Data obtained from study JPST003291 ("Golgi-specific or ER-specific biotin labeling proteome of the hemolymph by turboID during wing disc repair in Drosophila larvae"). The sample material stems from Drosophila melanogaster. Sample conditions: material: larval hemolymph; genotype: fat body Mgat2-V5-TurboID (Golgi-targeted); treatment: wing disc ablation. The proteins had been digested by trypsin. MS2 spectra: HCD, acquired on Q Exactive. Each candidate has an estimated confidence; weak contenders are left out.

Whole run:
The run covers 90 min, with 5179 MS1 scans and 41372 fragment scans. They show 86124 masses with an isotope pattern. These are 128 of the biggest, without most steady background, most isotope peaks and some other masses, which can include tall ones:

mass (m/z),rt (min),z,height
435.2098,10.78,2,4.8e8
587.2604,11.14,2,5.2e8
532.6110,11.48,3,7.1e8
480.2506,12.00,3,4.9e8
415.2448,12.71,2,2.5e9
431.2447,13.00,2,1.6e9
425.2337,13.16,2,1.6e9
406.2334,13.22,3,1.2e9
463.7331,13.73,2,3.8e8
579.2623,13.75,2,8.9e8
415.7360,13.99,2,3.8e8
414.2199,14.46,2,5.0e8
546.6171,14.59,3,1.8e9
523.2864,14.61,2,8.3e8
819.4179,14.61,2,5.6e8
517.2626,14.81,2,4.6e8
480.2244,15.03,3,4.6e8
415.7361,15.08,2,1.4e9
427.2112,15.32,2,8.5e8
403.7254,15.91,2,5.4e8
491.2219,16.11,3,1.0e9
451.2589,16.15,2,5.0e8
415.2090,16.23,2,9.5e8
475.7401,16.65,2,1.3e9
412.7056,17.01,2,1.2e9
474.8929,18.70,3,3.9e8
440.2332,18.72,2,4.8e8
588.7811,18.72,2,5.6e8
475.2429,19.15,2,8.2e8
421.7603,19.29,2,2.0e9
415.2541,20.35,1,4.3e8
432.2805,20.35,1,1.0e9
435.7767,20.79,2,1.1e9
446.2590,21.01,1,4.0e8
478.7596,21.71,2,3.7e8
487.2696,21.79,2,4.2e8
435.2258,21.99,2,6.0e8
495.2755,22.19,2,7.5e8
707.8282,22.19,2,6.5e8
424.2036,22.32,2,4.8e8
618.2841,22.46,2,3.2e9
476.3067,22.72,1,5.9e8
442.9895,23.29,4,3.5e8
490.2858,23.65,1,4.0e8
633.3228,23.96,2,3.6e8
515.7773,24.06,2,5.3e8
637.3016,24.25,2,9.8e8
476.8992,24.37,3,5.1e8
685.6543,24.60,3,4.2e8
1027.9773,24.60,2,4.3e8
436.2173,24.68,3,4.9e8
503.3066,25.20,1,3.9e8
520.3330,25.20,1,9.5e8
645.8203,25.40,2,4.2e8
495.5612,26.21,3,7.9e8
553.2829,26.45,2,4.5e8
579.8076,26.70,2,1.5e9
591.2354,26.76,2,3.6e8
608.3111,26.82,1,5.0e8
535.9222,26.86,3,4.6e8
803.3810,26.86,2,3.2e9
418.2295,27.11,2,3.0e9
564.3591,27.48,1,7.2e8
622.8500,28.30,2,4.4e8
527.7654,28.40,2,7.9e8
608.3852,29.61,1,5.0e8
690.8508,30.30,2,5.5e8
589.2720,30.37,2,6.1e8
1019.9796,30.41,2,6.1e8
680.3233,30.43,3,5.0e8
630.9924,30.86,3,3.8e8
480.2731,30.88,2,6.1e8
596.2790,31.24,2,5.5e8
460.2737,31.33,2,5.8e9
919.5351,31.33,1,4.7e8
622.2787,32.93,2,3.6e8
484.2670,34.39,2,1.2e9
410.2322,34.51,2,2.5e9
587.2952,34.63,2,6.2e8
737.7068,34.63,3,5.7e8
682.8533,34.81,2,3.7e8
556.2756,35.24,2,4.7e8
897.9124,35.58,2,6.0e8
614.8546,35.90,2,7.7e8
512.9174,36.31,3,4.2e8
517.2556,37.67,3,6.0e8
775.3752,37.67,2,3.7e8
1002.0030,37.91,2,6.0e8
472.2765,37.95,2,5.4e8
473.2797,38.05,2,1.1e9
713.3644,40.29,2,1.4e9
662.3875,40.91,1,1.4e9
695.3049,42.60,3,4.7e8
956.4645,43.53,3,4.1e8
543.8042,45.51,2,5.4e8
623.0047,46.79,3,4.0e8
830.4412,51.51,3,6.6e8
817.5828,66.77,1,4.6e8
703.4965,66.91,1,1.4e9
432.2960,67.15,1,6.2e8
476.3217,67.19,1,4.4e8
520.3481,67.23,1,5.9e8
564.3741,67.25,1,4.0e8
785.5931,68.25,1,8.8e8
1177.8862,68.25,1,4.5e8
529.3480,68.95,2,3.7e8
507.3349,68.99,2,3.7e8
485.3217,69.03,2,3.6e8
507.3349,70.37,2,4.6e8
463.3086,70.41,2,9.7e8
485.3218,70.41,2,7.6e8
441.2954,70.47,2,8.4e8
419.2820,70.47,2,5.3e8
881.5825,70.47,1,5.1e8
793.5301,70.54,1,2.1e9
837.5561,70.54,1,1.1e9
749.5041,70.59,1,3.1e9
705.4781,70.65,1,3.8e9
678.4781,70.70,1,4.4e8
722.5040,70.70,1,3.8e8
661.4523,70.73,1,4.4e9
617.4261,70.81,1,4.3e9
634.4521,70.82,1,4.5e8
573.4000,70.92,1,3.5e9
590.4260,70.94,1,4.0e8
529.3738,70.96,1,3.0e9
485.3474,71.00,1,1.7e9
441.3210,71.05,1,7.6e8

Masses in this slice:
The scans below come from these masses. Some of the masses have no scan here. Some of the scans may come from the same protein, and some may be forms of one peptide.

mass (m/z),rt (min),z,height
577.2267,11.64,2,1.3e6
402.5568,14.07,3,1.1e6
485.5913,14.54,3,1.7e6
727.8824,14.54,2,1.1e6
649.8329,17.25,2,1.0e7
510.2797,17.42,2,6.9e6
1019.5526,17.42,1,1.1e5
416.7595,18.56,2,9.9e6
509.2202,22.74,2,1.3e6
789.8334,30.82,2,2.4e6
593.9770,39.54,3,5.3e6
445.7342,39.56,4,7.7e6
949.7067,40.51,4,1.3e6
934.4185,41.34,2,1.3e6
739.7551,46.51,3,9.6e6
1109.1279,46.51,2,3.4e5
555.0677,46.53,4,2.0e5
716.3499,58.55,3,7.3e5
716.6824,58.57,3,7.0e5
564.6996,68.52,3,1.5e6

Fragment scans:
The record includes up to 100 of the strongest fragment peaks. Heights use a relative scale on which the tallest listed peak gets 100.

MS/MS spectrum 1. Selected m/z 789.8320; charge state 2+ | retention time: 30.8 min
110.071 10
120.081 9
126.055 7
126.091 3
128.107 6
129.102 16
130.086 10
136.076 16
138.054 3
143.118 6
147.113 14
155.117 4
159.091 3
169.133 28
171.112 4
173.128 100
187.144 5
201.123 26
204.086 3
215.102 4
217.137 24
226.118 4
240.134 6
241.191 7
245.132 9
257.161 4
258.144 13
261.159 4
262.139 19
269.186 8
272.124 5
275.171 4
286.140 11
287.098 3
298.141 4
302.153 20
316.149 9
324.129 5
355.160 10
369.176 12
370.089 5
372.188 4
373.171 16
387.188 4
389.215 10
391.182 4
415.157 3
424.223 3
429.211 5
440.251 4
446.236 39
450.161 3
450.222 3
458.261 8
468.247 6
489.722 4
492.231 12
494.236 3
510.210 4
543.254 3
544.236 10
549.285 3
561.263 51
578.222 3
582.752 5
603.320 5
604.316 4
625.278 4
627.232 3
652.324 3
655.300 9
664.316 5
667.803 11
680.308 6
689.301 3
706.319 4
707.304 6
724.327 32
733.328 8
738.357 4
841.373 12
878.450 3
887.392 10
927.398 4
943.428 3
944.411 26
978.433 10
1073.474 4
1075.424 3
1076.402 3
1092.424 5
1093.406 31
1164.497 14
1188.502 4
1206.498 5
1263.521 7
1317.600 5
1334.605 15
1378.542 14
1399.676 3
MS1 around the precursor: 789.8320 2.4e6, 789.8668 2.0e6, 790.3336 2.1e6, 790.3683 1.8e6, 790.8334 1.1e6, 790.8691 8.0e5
Fragment matches: 147.113: y1+ | 275.171: y2+ | 389.215: y3+ | 446.236: y4+ | 561.263: y5+ | 724.327: y6+ | 887.392: y7+ | 944.411: y8+ | 1093.406: y9+ | 1206.498: y10+ | 1263.521: y11+ | 1378.542: y12+ | 201.123: b2+ | 316.149: b3+ | 373.171: b4+ | 129.102: y1-H2O+ | 130.086: y1-NH3+ | 257.161: y2-H2O+ | 258.144: y2-NH3+ | 372.188: y3-NH3+ | 429.211: y4-NH3+ | 544.236: y5-NH3+ | 707.304: y6-NH3+ | 298.141: b3-H2O+ | 355.160: b4-H2O+ | 468.247: b5-H2O+ | 173.128: a2+ | 143.118: internal GL-CO | 171.112: internal GL | 215.102: internal VD | 272.124: internal VDG | 286.140: internal DGL | 287.098: internal N[+0.9840]GN | 370.089: internal C[+45.9877]GY | 415.157: internal N[+0.9840]GNQ | 450.161: internal YN[+0.9840]GN | 136.076: imm(Y)
Proposed sequence: TVDGLC[+45.9877]GYYN[+0.9840]GNQK (highly likely, 90%)
From: Hemolectin, isoform A (Hml, Q9VU94)

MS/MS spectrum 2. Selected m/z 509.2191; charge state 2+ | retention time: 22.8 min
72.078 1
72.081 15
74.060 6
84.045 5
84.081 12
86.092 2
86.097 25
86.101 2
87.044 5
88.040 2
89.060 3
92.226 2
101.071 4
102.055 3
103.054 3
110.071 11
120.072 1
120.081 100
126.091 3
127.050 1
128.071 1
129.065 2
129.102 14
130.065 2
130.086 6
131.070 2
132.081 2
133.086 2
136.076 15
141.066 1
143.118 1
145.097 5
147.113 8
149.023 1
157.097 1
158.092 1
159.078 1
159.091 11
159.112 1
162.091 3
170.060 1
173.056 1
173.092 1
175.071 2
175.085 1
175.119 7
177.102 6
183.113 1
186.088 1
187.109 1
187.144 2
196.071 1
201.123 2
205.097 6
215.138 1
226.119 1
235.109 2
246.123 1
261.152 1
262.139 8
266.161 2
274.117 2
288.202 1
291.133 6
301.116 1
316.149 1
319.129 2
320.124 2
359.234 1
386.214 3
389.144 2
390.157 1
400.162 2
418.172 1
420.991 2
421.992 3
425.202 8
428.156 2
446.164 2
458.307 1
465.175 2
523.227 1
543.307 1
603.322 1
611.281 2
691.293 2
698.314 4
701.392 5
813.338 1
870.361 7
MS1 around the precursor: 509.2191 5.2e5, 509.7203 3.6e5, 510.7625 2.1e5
Fragment matches: 147.113: y1+ | 262.139: y2+ | 425.202: y3+ | 611.281: y4+ | 698.314: y5+ | 813.338: y6+ | 870.361: y7+ | 205.097: b2+ | 320.124: b3+ | 129.102: y1-H2O+ | 130.086: y1-NH3+ | 389.144: b4-H2O+ | 177.102: a2+ | 173.056: internal GD | 246.123: internal SW-CO | 274.117: internal SW | 446.164: internal GDSW | 465.175: internal WYD | 84.081: imm(K-NH3) | 88.040: imm(D) | 120.081: imm(F) | 136.076: imm(Y) | 159.091: imm(W)
Proposed sequence: FGDSWYDK (almost certain, 99%)
From: Hemolectin, isoform A (Hml, Q9VU94)

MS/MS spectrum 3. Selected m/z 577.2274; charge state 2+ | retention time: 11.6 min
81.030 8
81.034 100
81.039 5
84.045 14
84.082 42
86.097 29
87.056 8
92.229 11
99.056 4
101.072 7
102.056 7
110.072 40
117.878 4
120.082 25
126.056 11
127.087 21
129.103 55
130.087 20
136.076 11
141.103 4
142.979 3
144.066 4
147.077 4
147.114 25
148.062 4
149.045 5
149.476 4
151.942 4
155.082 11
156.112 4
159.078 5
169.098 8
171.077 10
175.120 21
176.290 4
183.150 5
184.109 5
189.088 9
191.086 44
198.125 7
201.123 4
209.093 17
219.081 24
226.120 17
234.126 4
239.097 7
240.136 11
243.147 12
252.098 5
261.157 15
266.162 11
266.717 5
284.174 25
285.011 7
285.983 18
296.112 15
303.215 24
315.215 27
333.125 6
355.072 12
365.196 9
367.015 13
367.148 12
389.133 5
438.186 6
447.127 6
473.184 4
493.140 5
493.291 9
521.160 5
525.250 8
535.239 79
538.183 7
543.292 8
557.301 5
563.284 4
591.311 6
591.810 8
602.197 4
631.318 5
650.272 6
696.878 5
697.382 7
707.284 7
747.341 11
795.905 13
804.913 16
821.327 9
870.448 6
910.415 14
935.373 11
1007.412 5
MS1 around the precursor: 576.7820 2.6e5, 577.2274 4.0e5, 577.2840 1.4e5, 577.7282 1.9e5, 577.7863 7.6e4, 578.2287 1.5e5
Fragment matches: 147.114: y1+ | 296.112: y2+ | 367.148: y3+ | 438.186: y4+ | 535.239: y5+ | 650.272: y6+ | 707.284: y7+ | 821.327: y8+ | 935.373: y9+ | 219.081: b2+ | 333.125: b3+ | 129.103: y1-H2O+ | 130.087: y1-NH3+ | 155.082: b2-CH4SO+ | 602.197: b6-NH3+ | 191.086: a2+ | 240.136: internal PAA | 389.133: internal PAAC[+45.9877] | 84.082: imm(K-NH3) | 87.056: imm(N)
Proposed sequence: M[+15.9949]ANNGDPAAC[+45.9877]K (highly likely, 90%)
From: Hemolectin, isoform A (Hml, Q9VU94)

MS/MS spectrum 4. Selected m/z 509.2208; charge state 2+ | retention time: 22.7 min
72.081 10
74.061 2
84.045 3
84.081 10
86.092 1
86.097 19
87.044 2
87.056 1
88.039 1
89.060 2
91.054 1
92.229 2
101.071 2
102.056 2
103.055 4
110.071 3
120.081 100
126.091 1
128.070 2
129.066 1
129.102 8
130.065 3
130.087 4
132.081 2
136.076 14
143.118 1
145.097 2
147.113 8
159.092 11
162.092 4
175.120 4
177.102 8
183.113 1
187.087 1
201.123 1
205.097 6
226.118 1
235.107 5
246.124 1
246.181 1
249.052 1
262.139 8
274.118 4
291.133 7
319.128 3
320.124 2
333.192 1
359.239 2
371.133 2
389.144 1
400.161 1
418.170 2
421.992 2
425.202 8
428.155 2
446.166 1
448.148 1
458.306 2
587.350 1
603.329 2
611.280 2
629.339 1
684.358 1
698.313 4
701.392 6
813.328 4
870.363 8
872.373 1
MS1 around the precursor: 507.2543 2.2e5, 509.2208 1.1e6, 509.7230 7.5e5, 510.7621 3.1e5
Same precursor as scan 2 and at about the same time. Recurring here: scan 2's b2+, b3+, y1+, y2+, y3+, y4+, y5+ and y7+.
Fragment matches: 147.113: y1+ | 262.139: y2+ | 425.202: y3+ | 611.280: y4+ | 698.313: y5+ | 870.363: y7+ | 205.097: b2+ | 320.124: b3+ | 129.102: y1-H2O+ | 130.087: y1-NH3+ | 187.087: b2-H2O+ | 389.144: b4-H2O+ | 177.102: a2+ | 246.124: internal SW-CO | 274.118: internal SW | 446.166: internal GDSW | 84.081: imm(K-NH3) | 88.039: imm(D) | 120.081: imm(F) | 136.076: imm(Y) | 159.092: imm(W)
Proposed sequence: FGDSWYDK (almost certain, 99%)
From: Hemolectin, isoform A (Hml, Q9VU94)

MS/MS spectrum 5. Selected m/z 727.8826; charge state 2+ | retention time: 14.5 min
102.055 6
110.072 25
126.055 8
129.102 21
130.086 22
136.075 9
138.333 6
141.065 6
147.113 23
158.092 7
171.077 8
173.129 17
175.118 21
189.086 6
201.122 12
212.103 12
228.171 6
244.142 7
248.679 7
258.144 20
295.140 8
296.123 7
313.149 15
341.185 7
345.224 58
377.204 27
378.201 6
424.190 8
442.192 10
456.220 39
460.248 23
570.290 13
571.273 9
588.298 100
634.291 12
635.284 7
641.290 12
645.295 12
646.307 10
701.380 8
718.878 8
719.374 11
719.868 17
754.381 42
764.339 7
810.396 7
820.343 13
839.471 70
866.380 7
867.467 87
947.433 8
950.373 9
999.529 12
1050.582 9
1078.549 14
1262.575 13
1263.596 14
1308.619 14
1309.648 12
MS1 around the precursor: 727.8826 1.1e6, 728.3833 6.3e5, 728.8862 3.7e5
Fragment matches: 147.113: y1+ | 377.204: y3+ | 588.298: y5+ | 701.380: y6+ | 999.529: y9+ | 244.142: b2+ | 456.220: b4+ | 641.290: b6+ | 754.381: b7+ | 867.467: b8+ | 1078.549: b10+ | 129.102: y1-H2O+ | 130.086: y1-NH3+ | 258.144: y2-H2O+ | 570.290: y5-H2O+ | 571.273: y5-NH3+ | 646.307: b12-NH3++ | 839.471: a8+ | 718.878: parent-H2O++ | 719.374: parent-NH3++ | 212.103: internal PN | 295.140: internal PNT-H2O | 313.149: internal PNT | 442.192: internal PNTE | 102.055: imm(E)
Proposed sequence: RSPDGQIIPNTEK (almost certain, 99%)
From: Hemolectin, isoform A (Hml, Q9VU94)

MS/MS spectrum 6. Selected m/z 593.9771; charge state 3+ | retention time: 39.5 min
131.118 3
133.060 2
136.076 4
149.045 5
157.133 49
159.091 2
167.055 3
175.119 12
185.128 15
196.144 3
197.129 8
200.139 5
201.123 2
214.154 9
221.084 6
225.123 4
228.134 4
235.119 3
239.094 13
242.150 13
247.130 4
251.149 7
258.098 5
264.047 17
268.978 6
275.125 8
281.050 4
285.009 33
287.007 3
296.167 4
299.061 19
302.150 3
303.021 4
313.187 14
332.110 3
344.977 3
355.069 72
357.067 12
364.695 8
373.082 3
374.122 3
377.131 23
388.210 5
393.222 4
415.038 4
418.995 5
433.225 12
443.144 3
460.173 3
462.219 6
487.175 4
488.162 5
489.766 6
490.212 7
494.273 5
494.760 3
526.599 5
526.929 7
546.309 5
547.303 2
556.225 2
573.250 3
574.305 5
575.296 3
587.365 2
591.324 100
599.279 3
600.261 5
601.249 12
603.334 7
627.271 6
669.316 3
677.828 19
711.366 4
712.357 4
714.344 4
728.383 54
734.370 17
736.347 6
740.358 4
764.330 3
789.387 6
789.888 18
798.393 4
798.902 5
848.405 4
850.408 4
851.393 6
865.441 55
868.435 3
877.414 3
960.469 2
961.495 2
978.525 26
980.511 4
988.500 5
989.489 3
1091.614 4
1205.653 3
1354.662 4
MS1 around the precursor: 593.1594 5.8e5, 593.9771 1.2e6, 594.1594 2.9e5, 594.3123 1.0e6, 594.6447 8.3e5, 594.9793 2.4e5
Fragment matches: 175.119: y1+ | 393.222: y3+ | 494.273: y4+ | 591.324: y5+ | 296.167: y5++ | 728.383: y6+ | 364.695: y6++ | 865.441: y7+ | 433.225: y7++ | 978.525: y8+ | 489.766: y8++ | 1091.614: y9+ | 546.309: y9++ | 1205.653: y10+ | 603.334: y10++ | 1354.662: y11+ | 677.828: y11++ | 734.370: y12++ | 798.393: y13++ | 185.128: b2+ | 313.187: b3+ | 961.495: y8-NH3+ | 669.316: y11-NH3++ | 789.387: y13-H2O++ | 789.888: y13-NH3++ | 157.133: a2+ | 200.139: internal NI-CO | 214.154: internal LQ-CO | 228.134: internal NI | 235.119: internal HP | 242.150: internal LQ | 247.130: internal HH-CO | 251.149: internal IH | 264.047: internal C[+45.9877]N | 275.125: internal HH | 377.131: internal LC[+45.9877]N | 388.210: internal IHH | 490.212: internal LC[+45.9877]NI | 798.902: y13++ iso1
Proposed sequence: ALQLC[+45.9877]NIIHHPTFAR (highly likely, 90%)
From: Hemolectin, isoform A (Hml, Q9VU94)

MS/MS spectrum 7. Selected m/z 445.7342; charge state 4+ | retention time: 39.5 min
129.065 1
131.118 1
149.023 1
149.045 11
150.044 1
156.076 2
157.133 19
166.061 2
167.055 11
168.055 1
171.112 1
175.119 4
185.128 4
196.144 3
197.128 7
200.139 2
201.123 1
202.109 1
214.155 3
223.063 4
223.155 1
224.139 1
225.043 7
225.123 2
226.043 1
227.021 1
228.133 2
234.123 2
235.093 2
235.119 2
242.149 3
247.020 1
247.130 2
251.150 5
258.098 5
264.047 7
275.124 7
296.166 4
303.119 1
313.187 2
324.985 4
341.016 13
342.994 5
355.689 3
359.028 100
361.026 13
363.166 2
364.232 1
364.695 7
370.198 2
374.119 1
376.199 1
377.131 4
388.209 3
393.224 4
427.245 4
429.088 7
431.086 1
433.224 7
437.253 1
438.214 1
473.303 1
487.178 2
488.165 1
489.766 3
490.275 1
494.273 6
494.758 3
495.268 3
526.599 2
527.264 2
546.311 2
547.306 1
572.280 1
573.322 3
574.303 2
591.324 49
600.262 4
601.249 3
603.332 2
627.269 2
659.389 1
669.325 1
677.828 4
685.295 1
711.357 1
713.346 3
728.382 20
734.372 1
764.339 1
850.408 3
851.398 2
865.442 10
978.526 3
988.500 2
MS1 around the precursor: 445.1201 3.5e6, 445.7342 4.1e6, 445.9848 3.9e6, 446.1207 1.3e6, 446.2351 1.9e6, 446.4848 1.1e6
The same neutral mass as scan 6, in a different charge state and at about the same time. Recurring here: that scan's y7+, y7++, y8+, y8++, y9++, y10++, y11++ and y12++.
Fragment matches: 175.119: y1+ | 393.224: y3+ | 494.273: y4+ | 591.324: y5+ | 296.166: y5++ | 728.382: y6+ | 364.695: y6++ | 865.442: y7+ | 433.224: y7++ | 978.526: y8+ | 489.766: y8++ | 546.311: y9++ | 603.332: y10++ | 677.828: y11++ | 734.372: y12++ | 185.128: b2+ | 313.187: b3+ | 376.199: y3-NH3+ | 574.303: y5-NH3+ | 711.357: y6-NH3+ | 355.689: y6-H2O++ | 157.133: a2+ | 364.232: internal IIH | 377.131: internal LC[+45.9877]N | 388.209: internal IHH
Proposed sequence: ALQLC[+45.9877]NIIHHPTFAR (highly likely, 90%)
From: Hemolectin, isoform A (Hml, Q9VU94)

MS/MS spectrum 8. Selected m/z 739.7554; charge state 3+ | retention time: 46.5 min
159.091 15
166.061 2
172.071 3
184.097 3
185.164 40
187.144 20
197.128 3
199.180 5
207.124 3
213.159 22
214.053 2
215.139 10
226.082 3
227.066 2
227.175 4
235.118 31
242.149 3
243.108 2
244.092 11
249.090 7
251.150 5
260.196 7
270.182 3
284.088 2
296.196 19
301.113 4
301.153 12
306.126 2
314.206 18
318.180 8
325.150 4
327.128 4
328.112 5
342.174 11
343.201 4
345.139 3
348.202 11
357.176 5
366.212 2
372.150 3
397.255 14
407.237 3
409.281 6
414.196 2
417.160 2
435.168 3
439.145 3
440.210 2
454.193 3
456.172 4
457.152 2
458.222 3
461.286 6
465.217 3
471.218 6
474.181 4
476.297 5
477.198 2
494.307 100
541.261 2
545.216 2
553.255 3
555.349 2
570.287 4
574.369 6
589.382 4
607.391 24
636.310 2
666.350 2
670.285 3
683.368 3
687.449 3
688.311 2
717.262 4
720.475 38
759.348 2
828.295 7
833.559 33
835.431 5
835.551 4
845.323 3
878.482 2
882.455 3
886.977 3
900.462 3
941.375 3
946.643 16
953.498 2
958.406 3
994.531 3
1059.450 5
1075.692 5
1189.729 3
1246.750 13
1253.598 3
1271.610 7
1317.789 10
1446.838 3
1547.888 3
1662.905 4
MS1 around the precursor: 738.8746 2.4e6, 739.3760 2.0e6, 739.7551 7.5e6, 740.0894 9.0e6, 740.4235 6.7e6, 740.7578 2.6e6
Fragment matches: 260.196: y2+ | 397.255: y3+ | 494.307: y4+ | 607.391: y5+ | 720.475: y6+ | 833.559: y7+ | 946.643: y8+ | 1075.692: y9+ | 1189.729: y10+ | 1246.750: y11+ | 1317.789: y12+ | 1446.838: y13+ | 1547.888: y14+ | 1662.905: y15+ | 213.159: b2+ | 314.206: b3+ | 555.349: b5+ | 900.462: b8+ | 1271.610: b12+ | 476.297: y4-H2O+ | 886.977: y16-H2O++ | 994.531: y18-NH3++ | 296.196: b3-H2O+ | 409.281: b4-H2O+ | 882.455: b8-H2O+ | 953.498: b9-H2O+ | 1253.598: b12-H2O+ | 185.164: a2+ | 172.071: internal GN | 187.144: internal IT-CO | 197.128: internal IT-H2O | 199.180: internal LI-CO | 207.124: internal PH-CO | 215.139: internal IT | 227.175: internal LI | 235.118: internal PH | 242.149: internal IQ | 243.108: internal AGN | 244.092: internal QD | 251.150: internal HL | 301.113: internal GNE | 327.128: internal QDT-H2O | 345.139: internal QDT | 348.202: internal LPH | 357.176: internal IQD | 372.150: internal EAGN | 414.196: internal GNEL | 417.160: internal DTEA | 458.222: internal TIQD | 461.286: internal LLPH | 474.181: internal QDTE
Proposed sequence: VITIQDTEAGNELILLPHLK (almost certain, 99%)
From: Hemolectin, isoform A (Hml, Q9VU94)

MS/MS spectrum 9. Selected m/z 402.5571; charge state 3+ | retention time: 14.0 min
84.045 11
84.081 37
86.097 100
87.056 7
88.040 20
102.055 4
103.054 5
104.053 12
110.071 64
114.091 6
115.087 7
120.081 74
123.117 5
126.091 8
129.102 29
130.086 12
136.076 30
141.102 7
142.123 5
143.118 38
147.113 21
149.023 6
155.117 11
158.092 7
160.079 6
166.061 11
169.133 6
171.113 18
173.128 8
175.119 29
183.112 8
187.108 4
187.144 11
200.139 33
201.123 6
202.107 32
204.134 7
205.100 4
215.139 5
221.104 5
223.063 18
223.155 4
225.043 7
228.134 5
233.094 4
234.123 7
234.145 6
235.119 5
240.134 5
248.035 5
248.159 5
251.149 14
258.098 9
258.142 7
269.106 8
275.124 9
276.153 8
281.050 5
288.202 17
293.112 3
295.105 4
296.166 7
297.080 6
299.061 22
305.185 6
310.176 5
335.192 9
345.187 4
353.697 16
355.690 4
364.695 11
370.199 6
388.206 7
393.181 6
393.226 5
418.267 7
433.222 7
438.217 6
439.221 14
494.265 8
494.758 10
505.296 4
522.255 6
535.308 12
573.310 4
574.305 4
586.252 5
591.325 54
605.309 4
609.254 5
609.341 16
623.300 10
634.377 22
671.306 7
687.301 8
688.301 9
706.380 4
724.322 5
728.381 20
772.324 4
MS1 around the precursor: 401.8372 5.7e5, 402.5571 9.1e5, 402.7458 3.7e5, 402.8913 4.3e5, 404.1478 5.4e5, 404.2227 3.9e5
Compared with scan 7, this peptide measures about 574.26 Da lighter. Shared peaks include that scan's y1+, y3+, y5+, y5++, y6+, y6++ and y7++.
Fragment matches: 175.119: y1+ | 393.226: y3+ | 591.325: y5+ | 296.166: y5++ | 728.381: y6+ | 364.695: y6++ | 433.222: y7++ | 228.134: b2+ | 158.092: y1-NH3+ | 573.310: y5-H2O+ | 355.690: y6-H2O++ | 87.056: a1+ | 200.139: a2+ | 388.206: internal IHH | 86.097: imm(L/I) | 110.071: imm(H) | 120.081: imm(F)
Proposed sequence: NIIHHPTFAR (almost certain, 99%)
From: Hemolectin, isoform A (Hml, Q9VU94)

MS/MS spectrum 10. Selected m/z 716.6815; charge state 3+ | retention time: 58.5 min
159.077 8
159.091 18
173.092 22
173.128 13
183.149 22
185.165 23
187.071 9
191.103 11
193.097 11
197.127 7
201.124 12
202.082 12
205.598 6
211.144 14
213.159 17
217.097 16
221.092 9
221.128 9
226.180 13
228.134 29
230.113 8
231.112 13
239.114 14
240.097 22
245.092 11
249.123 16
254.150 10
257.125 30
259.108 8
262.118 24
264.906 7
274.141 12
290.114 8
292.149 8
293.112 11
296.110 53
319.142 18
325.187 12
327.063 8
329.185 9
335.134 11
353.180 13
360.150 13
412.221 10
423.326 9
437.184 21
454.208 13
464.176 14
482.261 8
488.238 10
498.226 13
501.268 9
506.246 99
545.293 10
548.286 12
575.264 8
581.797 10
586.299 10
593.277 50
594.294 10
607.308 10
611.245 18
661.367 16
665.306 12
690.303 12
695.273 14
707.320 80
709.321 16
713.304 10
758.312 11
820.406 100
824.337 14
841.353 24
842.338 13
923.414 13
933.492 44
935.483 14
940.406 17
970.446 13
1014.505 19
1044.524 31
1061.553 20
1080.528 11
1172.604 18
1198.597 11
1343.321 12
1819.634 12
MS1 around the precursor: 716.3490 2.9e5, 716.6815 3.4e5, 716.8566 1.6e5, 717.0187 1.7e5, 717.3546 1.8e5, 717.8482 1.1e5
Fragment matches: 296.110: y2+ | 506.246: y4+ | 593.277: y5+ | 707.320: y6+ | 820.406: y7+ | 933.492: y8+ | 1061.553: y9+ | 262.118: b2+ | 319.142: b3+ | 611.245: b5+ | 758.312: b6+ | 488.238: y4-H2O+ | 575.264: y5-H2O+ | 1044.524: y9-NH3+ | 586.299: y10-H2O++ | 245.092: b2-NH3+ | 841.353: b7-H2O+ | 842.338: b7-NH3+ | 173.128: internal TV-CO | 183.149: internal PI-CO | 193.097: internal GY-CO | 201.124: internal TV | 202.082: internal NS | 211.144: internal PI | 221.092: internal GY | 221.128: internal FT-CO | 228.134: internal VQ | 231.112: internal FT-H2O | 249.123: internal FT | 257.125: internal QQ | 293.112: internal YE | 335.134: internal NGY | 412.221: internal INSP | 464.176: internal NGYE
Proposed sequence: FNGYEFTVQQLINSPIC[+45.9877]K picked at isotope +1 (highly likely, 90%)
From: Hemolectin, isoform A (Hml, Q9VU94)

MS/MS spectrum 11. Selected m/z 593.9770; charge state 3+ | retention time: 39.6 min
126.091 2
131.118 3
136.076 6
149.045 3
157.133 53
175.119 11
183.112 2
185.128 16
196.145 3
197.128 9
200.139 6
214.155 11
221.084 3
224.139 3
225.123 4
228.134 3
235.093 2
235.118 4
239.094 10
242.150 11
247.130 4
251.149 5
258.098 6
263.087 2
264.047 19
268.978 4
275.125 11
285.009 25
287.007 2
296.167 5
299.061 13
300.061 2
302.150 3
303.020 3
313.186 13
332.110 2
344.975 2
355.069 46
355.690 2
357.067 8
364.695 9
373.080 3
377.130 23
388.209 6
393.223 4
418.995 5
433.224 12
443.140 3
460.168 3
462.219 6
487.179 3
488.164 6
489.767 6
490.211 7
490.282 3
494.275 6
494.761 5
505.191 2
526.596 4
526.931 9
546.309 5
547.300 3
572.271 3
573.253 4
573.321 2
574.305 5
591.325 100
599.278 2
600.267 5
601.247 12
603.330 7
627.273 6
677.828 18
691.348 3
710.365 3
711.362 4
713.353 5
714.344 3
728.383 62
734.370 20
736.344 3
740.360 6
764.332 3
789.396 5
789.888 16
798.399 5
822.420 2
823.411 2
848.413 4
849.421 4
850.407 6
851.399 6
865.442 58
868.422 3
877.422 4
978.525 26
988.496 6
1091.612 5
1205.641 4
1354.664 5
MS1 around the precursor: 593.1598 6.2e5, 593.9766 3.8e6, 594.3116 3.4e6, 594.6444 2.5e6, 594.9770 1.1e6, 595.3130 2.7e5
Same precursor as scan 6 and at about the same time. Recurring here: scan 6's y8++, y9+, y9++, y10+, y10++, y11++, y12++ and y13++.
Fragment matches: 175.119: y1+ | 393.223: y3+ | 494.275: y4+ | 591.325: y5+ | 296.167: y5++ | 728.383: y6+ | 364.695: y6++ | 865.442: y7+ | 433.224: y7++ | 978.525: y8+ | 489.767: y8++ | 1091.612: y9+ | 546.309: y9++ | 1205.641: y10+ | 603.330: y10++ | 677.828: y11++ | 734.370: y12++ | 798.399: y13++ | 185.128: b2+ | 313.186: b3+ | 711.362: y6-NH3+ | 355.690: y6-H2O++ | 848.413: y7-NH3+ | 789.396: y13-H2O++ | 789.888: y13-NH3++ | 157.133: a2+ | 200.139: internal NI-CO | 214.155: internal LQ-CO | 228.134: internal NI | 235.093: internal LC[+45.9877]-CO | 235.118: internal HP | 242.150: internal LQ | 247.130: internal HH-CO | 251.149: internal IH | 263.087: internal LC[+45.9877] | 264.047: internal C[+45.9877]N | 275.125: internal HH | 377.130: internal LC[+45.9877]N | 388.209: internal IHH | 490.211: internal LC[+45.9877]NI | 505.191: internal QLC[+45.9877]N | 849.421: y7-NH3+ iso1
Proposed sequence: ALQLC[+45.9877]NIIHHPTFAR (highly likely, 90%)
From: Hemolectin, isoform A (Hml, Q9VU94)

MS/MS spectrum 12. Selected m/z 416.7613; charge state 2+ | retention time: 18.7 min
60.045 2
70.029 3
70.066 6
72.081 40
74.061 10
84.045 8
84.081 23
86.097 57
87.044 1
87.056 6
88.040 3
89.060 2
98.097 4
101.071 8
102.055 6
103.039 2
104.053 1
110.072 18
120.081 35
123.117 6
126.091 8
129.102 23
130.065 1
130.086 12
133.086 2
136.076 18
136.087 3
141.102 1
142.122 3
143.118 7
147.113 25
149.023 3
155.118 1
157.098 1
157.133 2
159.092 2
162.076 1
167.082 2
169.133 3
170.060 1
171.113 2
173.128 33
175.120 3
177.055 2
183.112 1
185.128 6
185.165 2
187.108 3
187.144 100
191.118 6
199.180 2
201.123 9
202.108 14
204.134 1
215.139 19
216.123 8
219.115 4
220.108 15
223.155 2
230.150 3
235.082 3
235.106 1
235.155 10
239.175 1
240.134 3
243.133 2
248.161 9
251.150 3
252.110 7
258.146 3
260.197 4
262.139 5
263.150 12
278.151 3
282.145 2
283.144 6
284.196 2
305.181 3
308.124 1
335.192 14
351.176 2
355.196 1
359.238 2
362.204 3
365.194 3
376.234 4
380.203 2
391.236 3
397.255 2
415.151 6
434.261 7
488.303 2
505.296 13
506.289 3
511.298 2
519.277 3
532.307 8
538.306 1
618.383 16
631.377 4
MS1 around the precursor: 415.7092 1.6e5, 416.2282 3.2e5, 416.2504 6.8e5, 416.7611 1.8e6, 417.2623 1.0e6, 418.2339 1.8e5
Fragment matches: 147.113: y1+ | 248.161: y2+ | 335.192: y3+ | 434.261: y4+ | 505.296: y5+ | 618.383: y6+ | 215.139: b2+ | 129.102: y1-H2O+ | 130.086: y1-NH3+ | 230.150: y2-H2O+ | 74.061: a1+ | 187.144: a2+ | 143.118: internal AV-CO | 157.133: internal LA-CO | 171.113: internal AV | 185.128: internal LA | 187.108: internal VS | 240.134: internal AVS-H2O | 258.146: internal AVS | 284.196: internal LAV | 60.045: imm(S) | 72.081: imm(V) | 84.081: imm(K-NH3) | 86.097: imm(L/I)
Proposed sequence: TLLAVSTK (almost certain, 99%)
From: Hemolectin, isoform A (Hml, Q9VU94)

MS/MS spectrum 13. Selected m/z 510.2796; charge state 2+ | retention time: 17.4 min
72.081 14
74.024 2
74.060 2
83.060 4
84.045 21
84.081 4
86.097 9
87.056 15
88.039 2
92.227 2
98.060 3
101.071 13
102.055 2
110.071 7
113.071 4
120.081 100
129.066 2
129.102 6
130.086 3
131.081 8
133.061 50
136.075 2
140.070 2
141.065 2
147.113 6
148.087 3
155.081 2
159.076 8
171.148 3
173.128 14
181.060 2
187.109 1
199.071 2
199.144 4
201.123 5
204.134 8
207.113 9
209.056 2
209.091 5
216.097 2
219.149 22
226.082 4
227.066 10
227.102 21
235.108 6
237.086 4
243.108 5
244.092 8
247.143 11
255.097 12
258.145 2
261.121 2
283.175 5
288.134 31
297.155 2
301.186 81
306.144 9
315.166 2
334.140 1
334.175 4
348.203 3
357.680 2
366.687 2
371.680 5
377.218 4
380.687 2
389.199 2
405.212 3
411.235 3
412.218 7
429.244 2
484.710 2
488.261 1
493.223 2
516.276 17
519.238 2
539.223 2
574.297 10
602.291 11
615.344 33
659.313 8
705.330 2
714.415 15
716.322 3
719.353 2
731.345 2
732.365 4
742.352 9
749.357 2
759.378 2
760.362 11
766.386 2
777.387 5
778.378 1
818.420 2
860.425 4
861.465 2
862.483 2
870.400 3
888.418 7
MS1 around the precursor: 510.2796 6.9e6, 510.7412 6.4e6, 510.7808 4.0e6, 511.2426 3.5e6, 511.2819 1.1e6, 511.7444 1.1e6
Fragment matches: 147.113: y1+ | 204.134: y2+ | 301.186: y3+ | 429.244: y4+ | 516.276: y5+ | 615.344: y6+ | 714.415: y7+ | 159.076: b2+ | 306.144: b3+ | 405.212: b4+ | 129.102: y1-H2O+ | 130.086: y1-NH3+ | 187.109: y2-NH3+ | 283.175: y3-H2O+ | 411.235: y4-H2O+ | 412.218: y4-NH3+ | 141.065: b2-H2O+ | 288.134: b3-H2O+ | 131.081: a2+ | 377.218: a4+ | 155.081: internal PG | 171.148: internal VV-CO | 199.144: internal VV | 207.113: internal SF-CO | 216.097: internal SQ | 219.149: internal FV-CO | 235.108: internal SF | 247.143: internal FV | 297.155: internal VSQ-H2O | 315.166: internal VSQ | 334.175: internal SFV | 72.081: imm(V) | 84.045: imm(Q-NH3) | 84.081: imm(K-NH3) | 101.071: imm(Q) | 120.081: imm(F)
Proposed sequence: ASFVVSQPGK (almost certain, 99%)
From: Hemolectin, isoform A (Hml, Q9VU94)

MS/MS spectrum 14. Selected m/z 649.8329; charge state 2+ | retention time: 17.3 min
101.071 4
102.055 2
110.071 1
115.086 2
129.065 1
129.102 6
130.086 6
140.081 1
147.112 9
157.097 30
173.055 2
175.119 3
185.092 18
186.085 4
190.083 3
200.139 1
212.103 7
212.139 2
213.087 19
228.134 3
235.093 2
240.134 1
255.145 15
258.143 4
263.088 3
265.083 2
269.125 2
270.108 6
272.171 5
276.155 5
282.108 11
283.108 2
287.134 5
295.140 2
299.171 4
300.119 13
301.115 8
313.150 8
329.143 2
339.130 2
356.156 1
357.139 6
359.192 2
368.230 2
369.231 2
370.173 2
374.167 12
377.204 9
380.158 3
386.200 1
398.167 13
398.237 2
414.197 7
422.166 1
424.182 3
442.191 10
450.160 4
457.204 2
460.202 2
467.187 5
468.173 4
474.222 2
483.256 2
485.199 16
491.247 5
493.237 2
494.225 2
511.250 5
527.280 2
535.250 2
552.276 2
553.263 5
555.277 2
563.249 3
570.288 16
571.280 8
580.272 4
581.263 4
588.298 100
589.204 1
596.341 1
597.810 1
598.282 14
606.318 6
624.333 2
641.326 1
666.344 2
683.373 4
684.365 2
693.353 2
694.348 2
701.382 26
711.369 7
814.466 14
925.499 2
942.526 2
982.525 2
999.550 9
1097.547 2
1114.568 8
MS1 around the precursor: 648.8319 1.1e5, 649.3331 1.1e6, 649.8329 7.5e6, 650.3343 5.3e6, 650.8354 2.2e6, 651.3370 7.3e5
Against scan 5, the neutral mass is about 156.10 Da lighter. Recurring here: scan 5's y1+, y3+, y5+, y6+ and y9+. Moved by the same mass: scan 5's b4+ to 300.119 (b3+ here), b6+ to 485.199 (b5+ here), b7+ to 598.282 (b6+ here), b8+ to 711.369 (b7+ here).
Fragment matches: 147.112: y1+ | 276.155: y2+ | 377.204: y3+ | 491.247: y4+ | 588.298: y5+ | 701.382: y6+ | 814.466: y7+ | 942.526: y8+ | 999.550: y9+ | 1114.568: y10+ | 606.318: y11++ | 185.092: b2+ | 300.119: b3+ | 357.139: b4+ | 485.199: b5+ | 598.282: b6+ | 711.369: b7+ | 129.102: y1-H2O+ | 130.086: y1-NH3+ | 258.143: y2-H2O+ | 359.192: y3-H2O+ | 474.222: y4-NH3+ | 570.288: y5-H2O+ | 683.373: y6-H2O+ | 925.499: y8-NH3+ | 982.525: y9-NH3+ | 1097.547: y10-NH3+ | 282.108: b3-H2O+ | 339.130: b4-H2O+ | 467.187: b5-H2O+ | 468.173: b5-NH3+ | 580.272: b6-H2O+ | 693.353: b7-H2O+ | 157.097: a2+ | 329.143: a4+ | 457.204: a5+ | 173.055: internal DG | 186.085: internal GQ | 212.103: internal PN | 213.087: internal PD | 270.108: internal PDG | 295.140: internal PNT-H2O | 299.171: internal GQI | 301.115: internal DGQ | 313.150: internal PNT | 398.167: internal PDGQ | 414.197: internal DGQI | 442.191: internal PNTE | 511.250: internal PDGQI | 624.333: internal PDGQII | 101.071: imm(Q) | 102.055: imm(E)
Proposed sequence: SPDGQIIPNTEK (almost certain, 99%)
From: Hemolectin, isoform A (Hml, Q9VU94)

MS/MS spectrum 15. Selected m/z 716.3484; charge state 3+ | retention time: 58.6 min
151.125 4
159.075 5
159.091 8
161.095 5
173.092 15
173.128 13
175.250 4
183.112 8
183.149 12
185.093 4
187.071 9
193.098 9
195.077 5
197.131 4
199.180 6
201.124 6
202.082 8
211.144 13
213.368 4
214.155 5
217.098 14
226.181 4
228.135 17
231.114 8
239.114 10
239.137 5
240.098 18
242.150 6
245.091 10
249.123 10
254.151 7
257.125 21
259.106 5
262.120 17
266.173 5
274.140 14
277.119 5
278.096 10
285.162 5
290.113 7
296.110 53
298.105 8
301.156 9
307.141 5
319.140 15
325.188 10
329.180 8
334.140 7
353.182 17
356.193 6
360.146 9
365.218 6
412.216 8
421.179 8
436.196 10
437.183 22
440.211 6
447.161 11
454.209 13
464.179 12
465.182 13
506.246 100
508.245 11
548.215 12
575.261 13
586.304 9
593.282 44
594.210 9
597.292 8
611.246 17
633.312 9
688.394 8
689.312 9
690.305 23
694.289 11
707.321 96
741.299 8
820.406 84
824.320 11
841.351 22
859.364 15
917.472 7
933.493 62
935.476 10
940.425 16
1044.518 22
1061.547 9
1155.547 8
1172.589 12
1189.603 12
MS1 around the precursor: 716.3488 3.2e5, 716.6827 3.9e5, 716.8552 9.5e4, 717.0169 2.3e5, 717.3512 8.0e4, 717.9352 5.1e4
Fragment matches: 296.110: y2+ | 506.246: y4+ | 593.282: y5+ | 707.321: y6+ | 820.406: y7+ | 933.493: y8+ | 1061.547: y9+ | 1189.603: y10+ | 262.120: b2+ | 319.140: b3+ | 611.246: b5+ | 859.364: b7+ | 278.096: y2-H2O+ | 689.312: y6-H2O+ | 1044.518: y9-NH3+ | 1172.589: y10-NH3+ | 586.304: y10-H2O++ | 245.091: b2-NH3+ | 465.182: b4-NH3+ | 841.351: b7-H2O+ | 940.425: b8-H2O+ | 173.128: internal TV-CO | 183.112: internal TV-H2O | 183.149: internal PI-CO | 185.093: internal SP | 201.124: internal TV | 202.082: internal NS | 211.144: internal PI | 214.155: internal QL-CO | 228.135: internal VQ | 231.114: internal FT-H2O | 242.150: internal QL | 249.123: internal FT | 257.125: internal QQ | 259.106: internal EF-H2O | 277.119: internal EF | 329.180: internal TVQ | 356.193: internal VQQ | 412.216: internal INSP | 464.179: internal NGYE
Proposed sequence: FNGYEFTVQQLINSPIC[+45.9877]K (highly likely, 90%)
From: Hemolectin, isoform A (Hml, Q9VU94)

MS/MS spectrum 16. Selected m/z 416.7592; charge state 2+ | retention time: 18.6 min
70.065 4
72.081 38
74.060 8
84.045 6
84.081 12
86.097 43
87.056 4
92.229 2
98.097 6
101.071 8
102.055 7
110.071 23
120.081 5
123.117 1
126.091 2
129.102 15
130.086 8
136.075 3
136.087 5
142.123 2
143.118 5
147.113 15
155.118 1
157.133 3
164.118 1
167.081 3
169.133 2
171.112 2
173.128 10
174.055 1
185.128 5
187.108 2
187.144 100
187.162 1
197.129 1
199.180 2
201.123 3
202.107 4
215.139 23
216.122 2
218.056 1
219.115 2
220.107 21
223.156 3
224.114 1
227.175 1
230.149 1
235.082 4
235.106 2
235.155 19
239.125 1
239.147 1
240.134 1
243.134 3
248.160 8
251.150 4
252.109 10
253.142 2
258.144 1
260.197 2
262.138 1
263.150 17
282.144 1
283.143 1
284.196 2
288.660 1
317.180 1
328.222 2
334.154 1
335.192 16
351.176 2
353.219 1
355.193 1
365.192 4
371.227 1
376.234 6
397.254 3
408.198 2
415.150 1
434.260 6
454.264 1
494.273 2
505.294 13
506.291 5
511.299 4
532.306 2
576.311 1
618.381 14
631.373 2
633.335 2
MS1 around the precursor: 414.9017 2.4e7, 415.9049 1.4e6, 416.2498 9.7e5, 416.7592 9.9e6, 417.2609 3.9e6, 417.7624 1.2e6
The same precursor as scan 12 and at about the same time. The peaks in common include scan 12's b2+, y1+, y2+, y3+, y4+, y5+ and y6+.
Fragment matches: 147.113: y1+ | 248.160: y2+ | 335.192: y3+ | 434.260: y4+ | 505.294: y5+ | 618.381: y6+ | 215.139: b2+ | 328.222: b3+ | 129.102: y1-H2O+ | 130.086: y1-NH3+ | 230.149: y2-H2O+ | 317.180: y3-H2O+ | 197.129: b2-H2O+ | 74.060: a1+ | 187.144: a2+ | 143.118: internal AV-CO | 157.133: internal LA-CO | 171.112: internal AV | 185.128: internal LA | 187.108: internal VS | 199.180: internal LL-CO | 227.175: internal LL | 240.134: internal AVS-H2O | 258.144: internal AVS | 284.196: internal LAV | 371.227: internal LAVS | 72.081: imm(V) | 84.081: imm(K-NH3) | 86.097: imm(L/I)
Proposed sequence: TLLAVSTK (almost certain, 99%)
From: Hemolectin, isoform A (Hml, Q9VU94)

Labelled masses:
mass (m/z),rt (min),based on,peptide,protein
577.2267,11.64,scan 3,M[+15.9949]ANNGDPAAC[+45.9877]K,Hml
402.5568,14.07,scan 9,NIIHHPTFAR,Hml
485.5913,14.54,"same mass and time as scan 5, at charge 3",RSPDGQIIPNTEK,Hml
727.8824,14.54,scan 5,RSPDGQIIPNTEK,Hml
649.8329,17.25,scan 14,SPDGQIIPNTEK,Hml
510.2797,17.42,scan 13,ASFVVSQPGK,Hml
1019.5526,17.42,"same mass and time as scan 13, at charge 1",ASFVVSQPGK,Hml
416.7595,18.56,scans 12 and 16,TLLAVSTK,Hml
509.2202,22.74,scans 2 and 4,FGDSWYDK,Hml
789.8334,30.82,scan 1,TVDGLC[+45.9877]GYYN[+0.9840]GNQK,Hml
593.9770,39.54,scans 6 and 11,ALQLC[+45.9877]NIIHHPTFAR,Hml
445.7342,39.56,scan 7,ALQLC[+45.9877]NIIHHPTFAR,Hml
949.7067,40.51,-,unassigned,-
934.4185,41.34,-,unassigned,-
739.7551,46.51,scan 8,VITIQDTEAGNELILLPHLK,Hml
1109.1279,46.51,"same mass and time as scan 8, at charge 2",VITIQDTEAGNELILLPHLK,Hml
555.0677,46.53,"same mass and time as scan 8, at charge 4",VITIQDTEAGNELILLPHLK,Hml
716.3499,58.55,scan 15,FNGYEFTVQQLINSPIC[+45.9877]K,Hml
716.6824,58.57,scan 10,FNGYEFTVQQLINSPIC[+45.9877]K picked at isotope +1,Hml
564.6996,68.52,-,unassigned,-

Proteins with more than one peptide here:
- Scans 1, 2, 3, 4, 5, 6, 7, 8, 9, 10, 11, 12, 13, 14, 15 and 16: 11 peptides of Hemolectin, isoform A (Hml, Q9VU94). These scans cover residues 2755-2774, 2777-2812, 2836-2849, 2853-2873, 2893-2907 and 2931-2941 of its 3843 residues.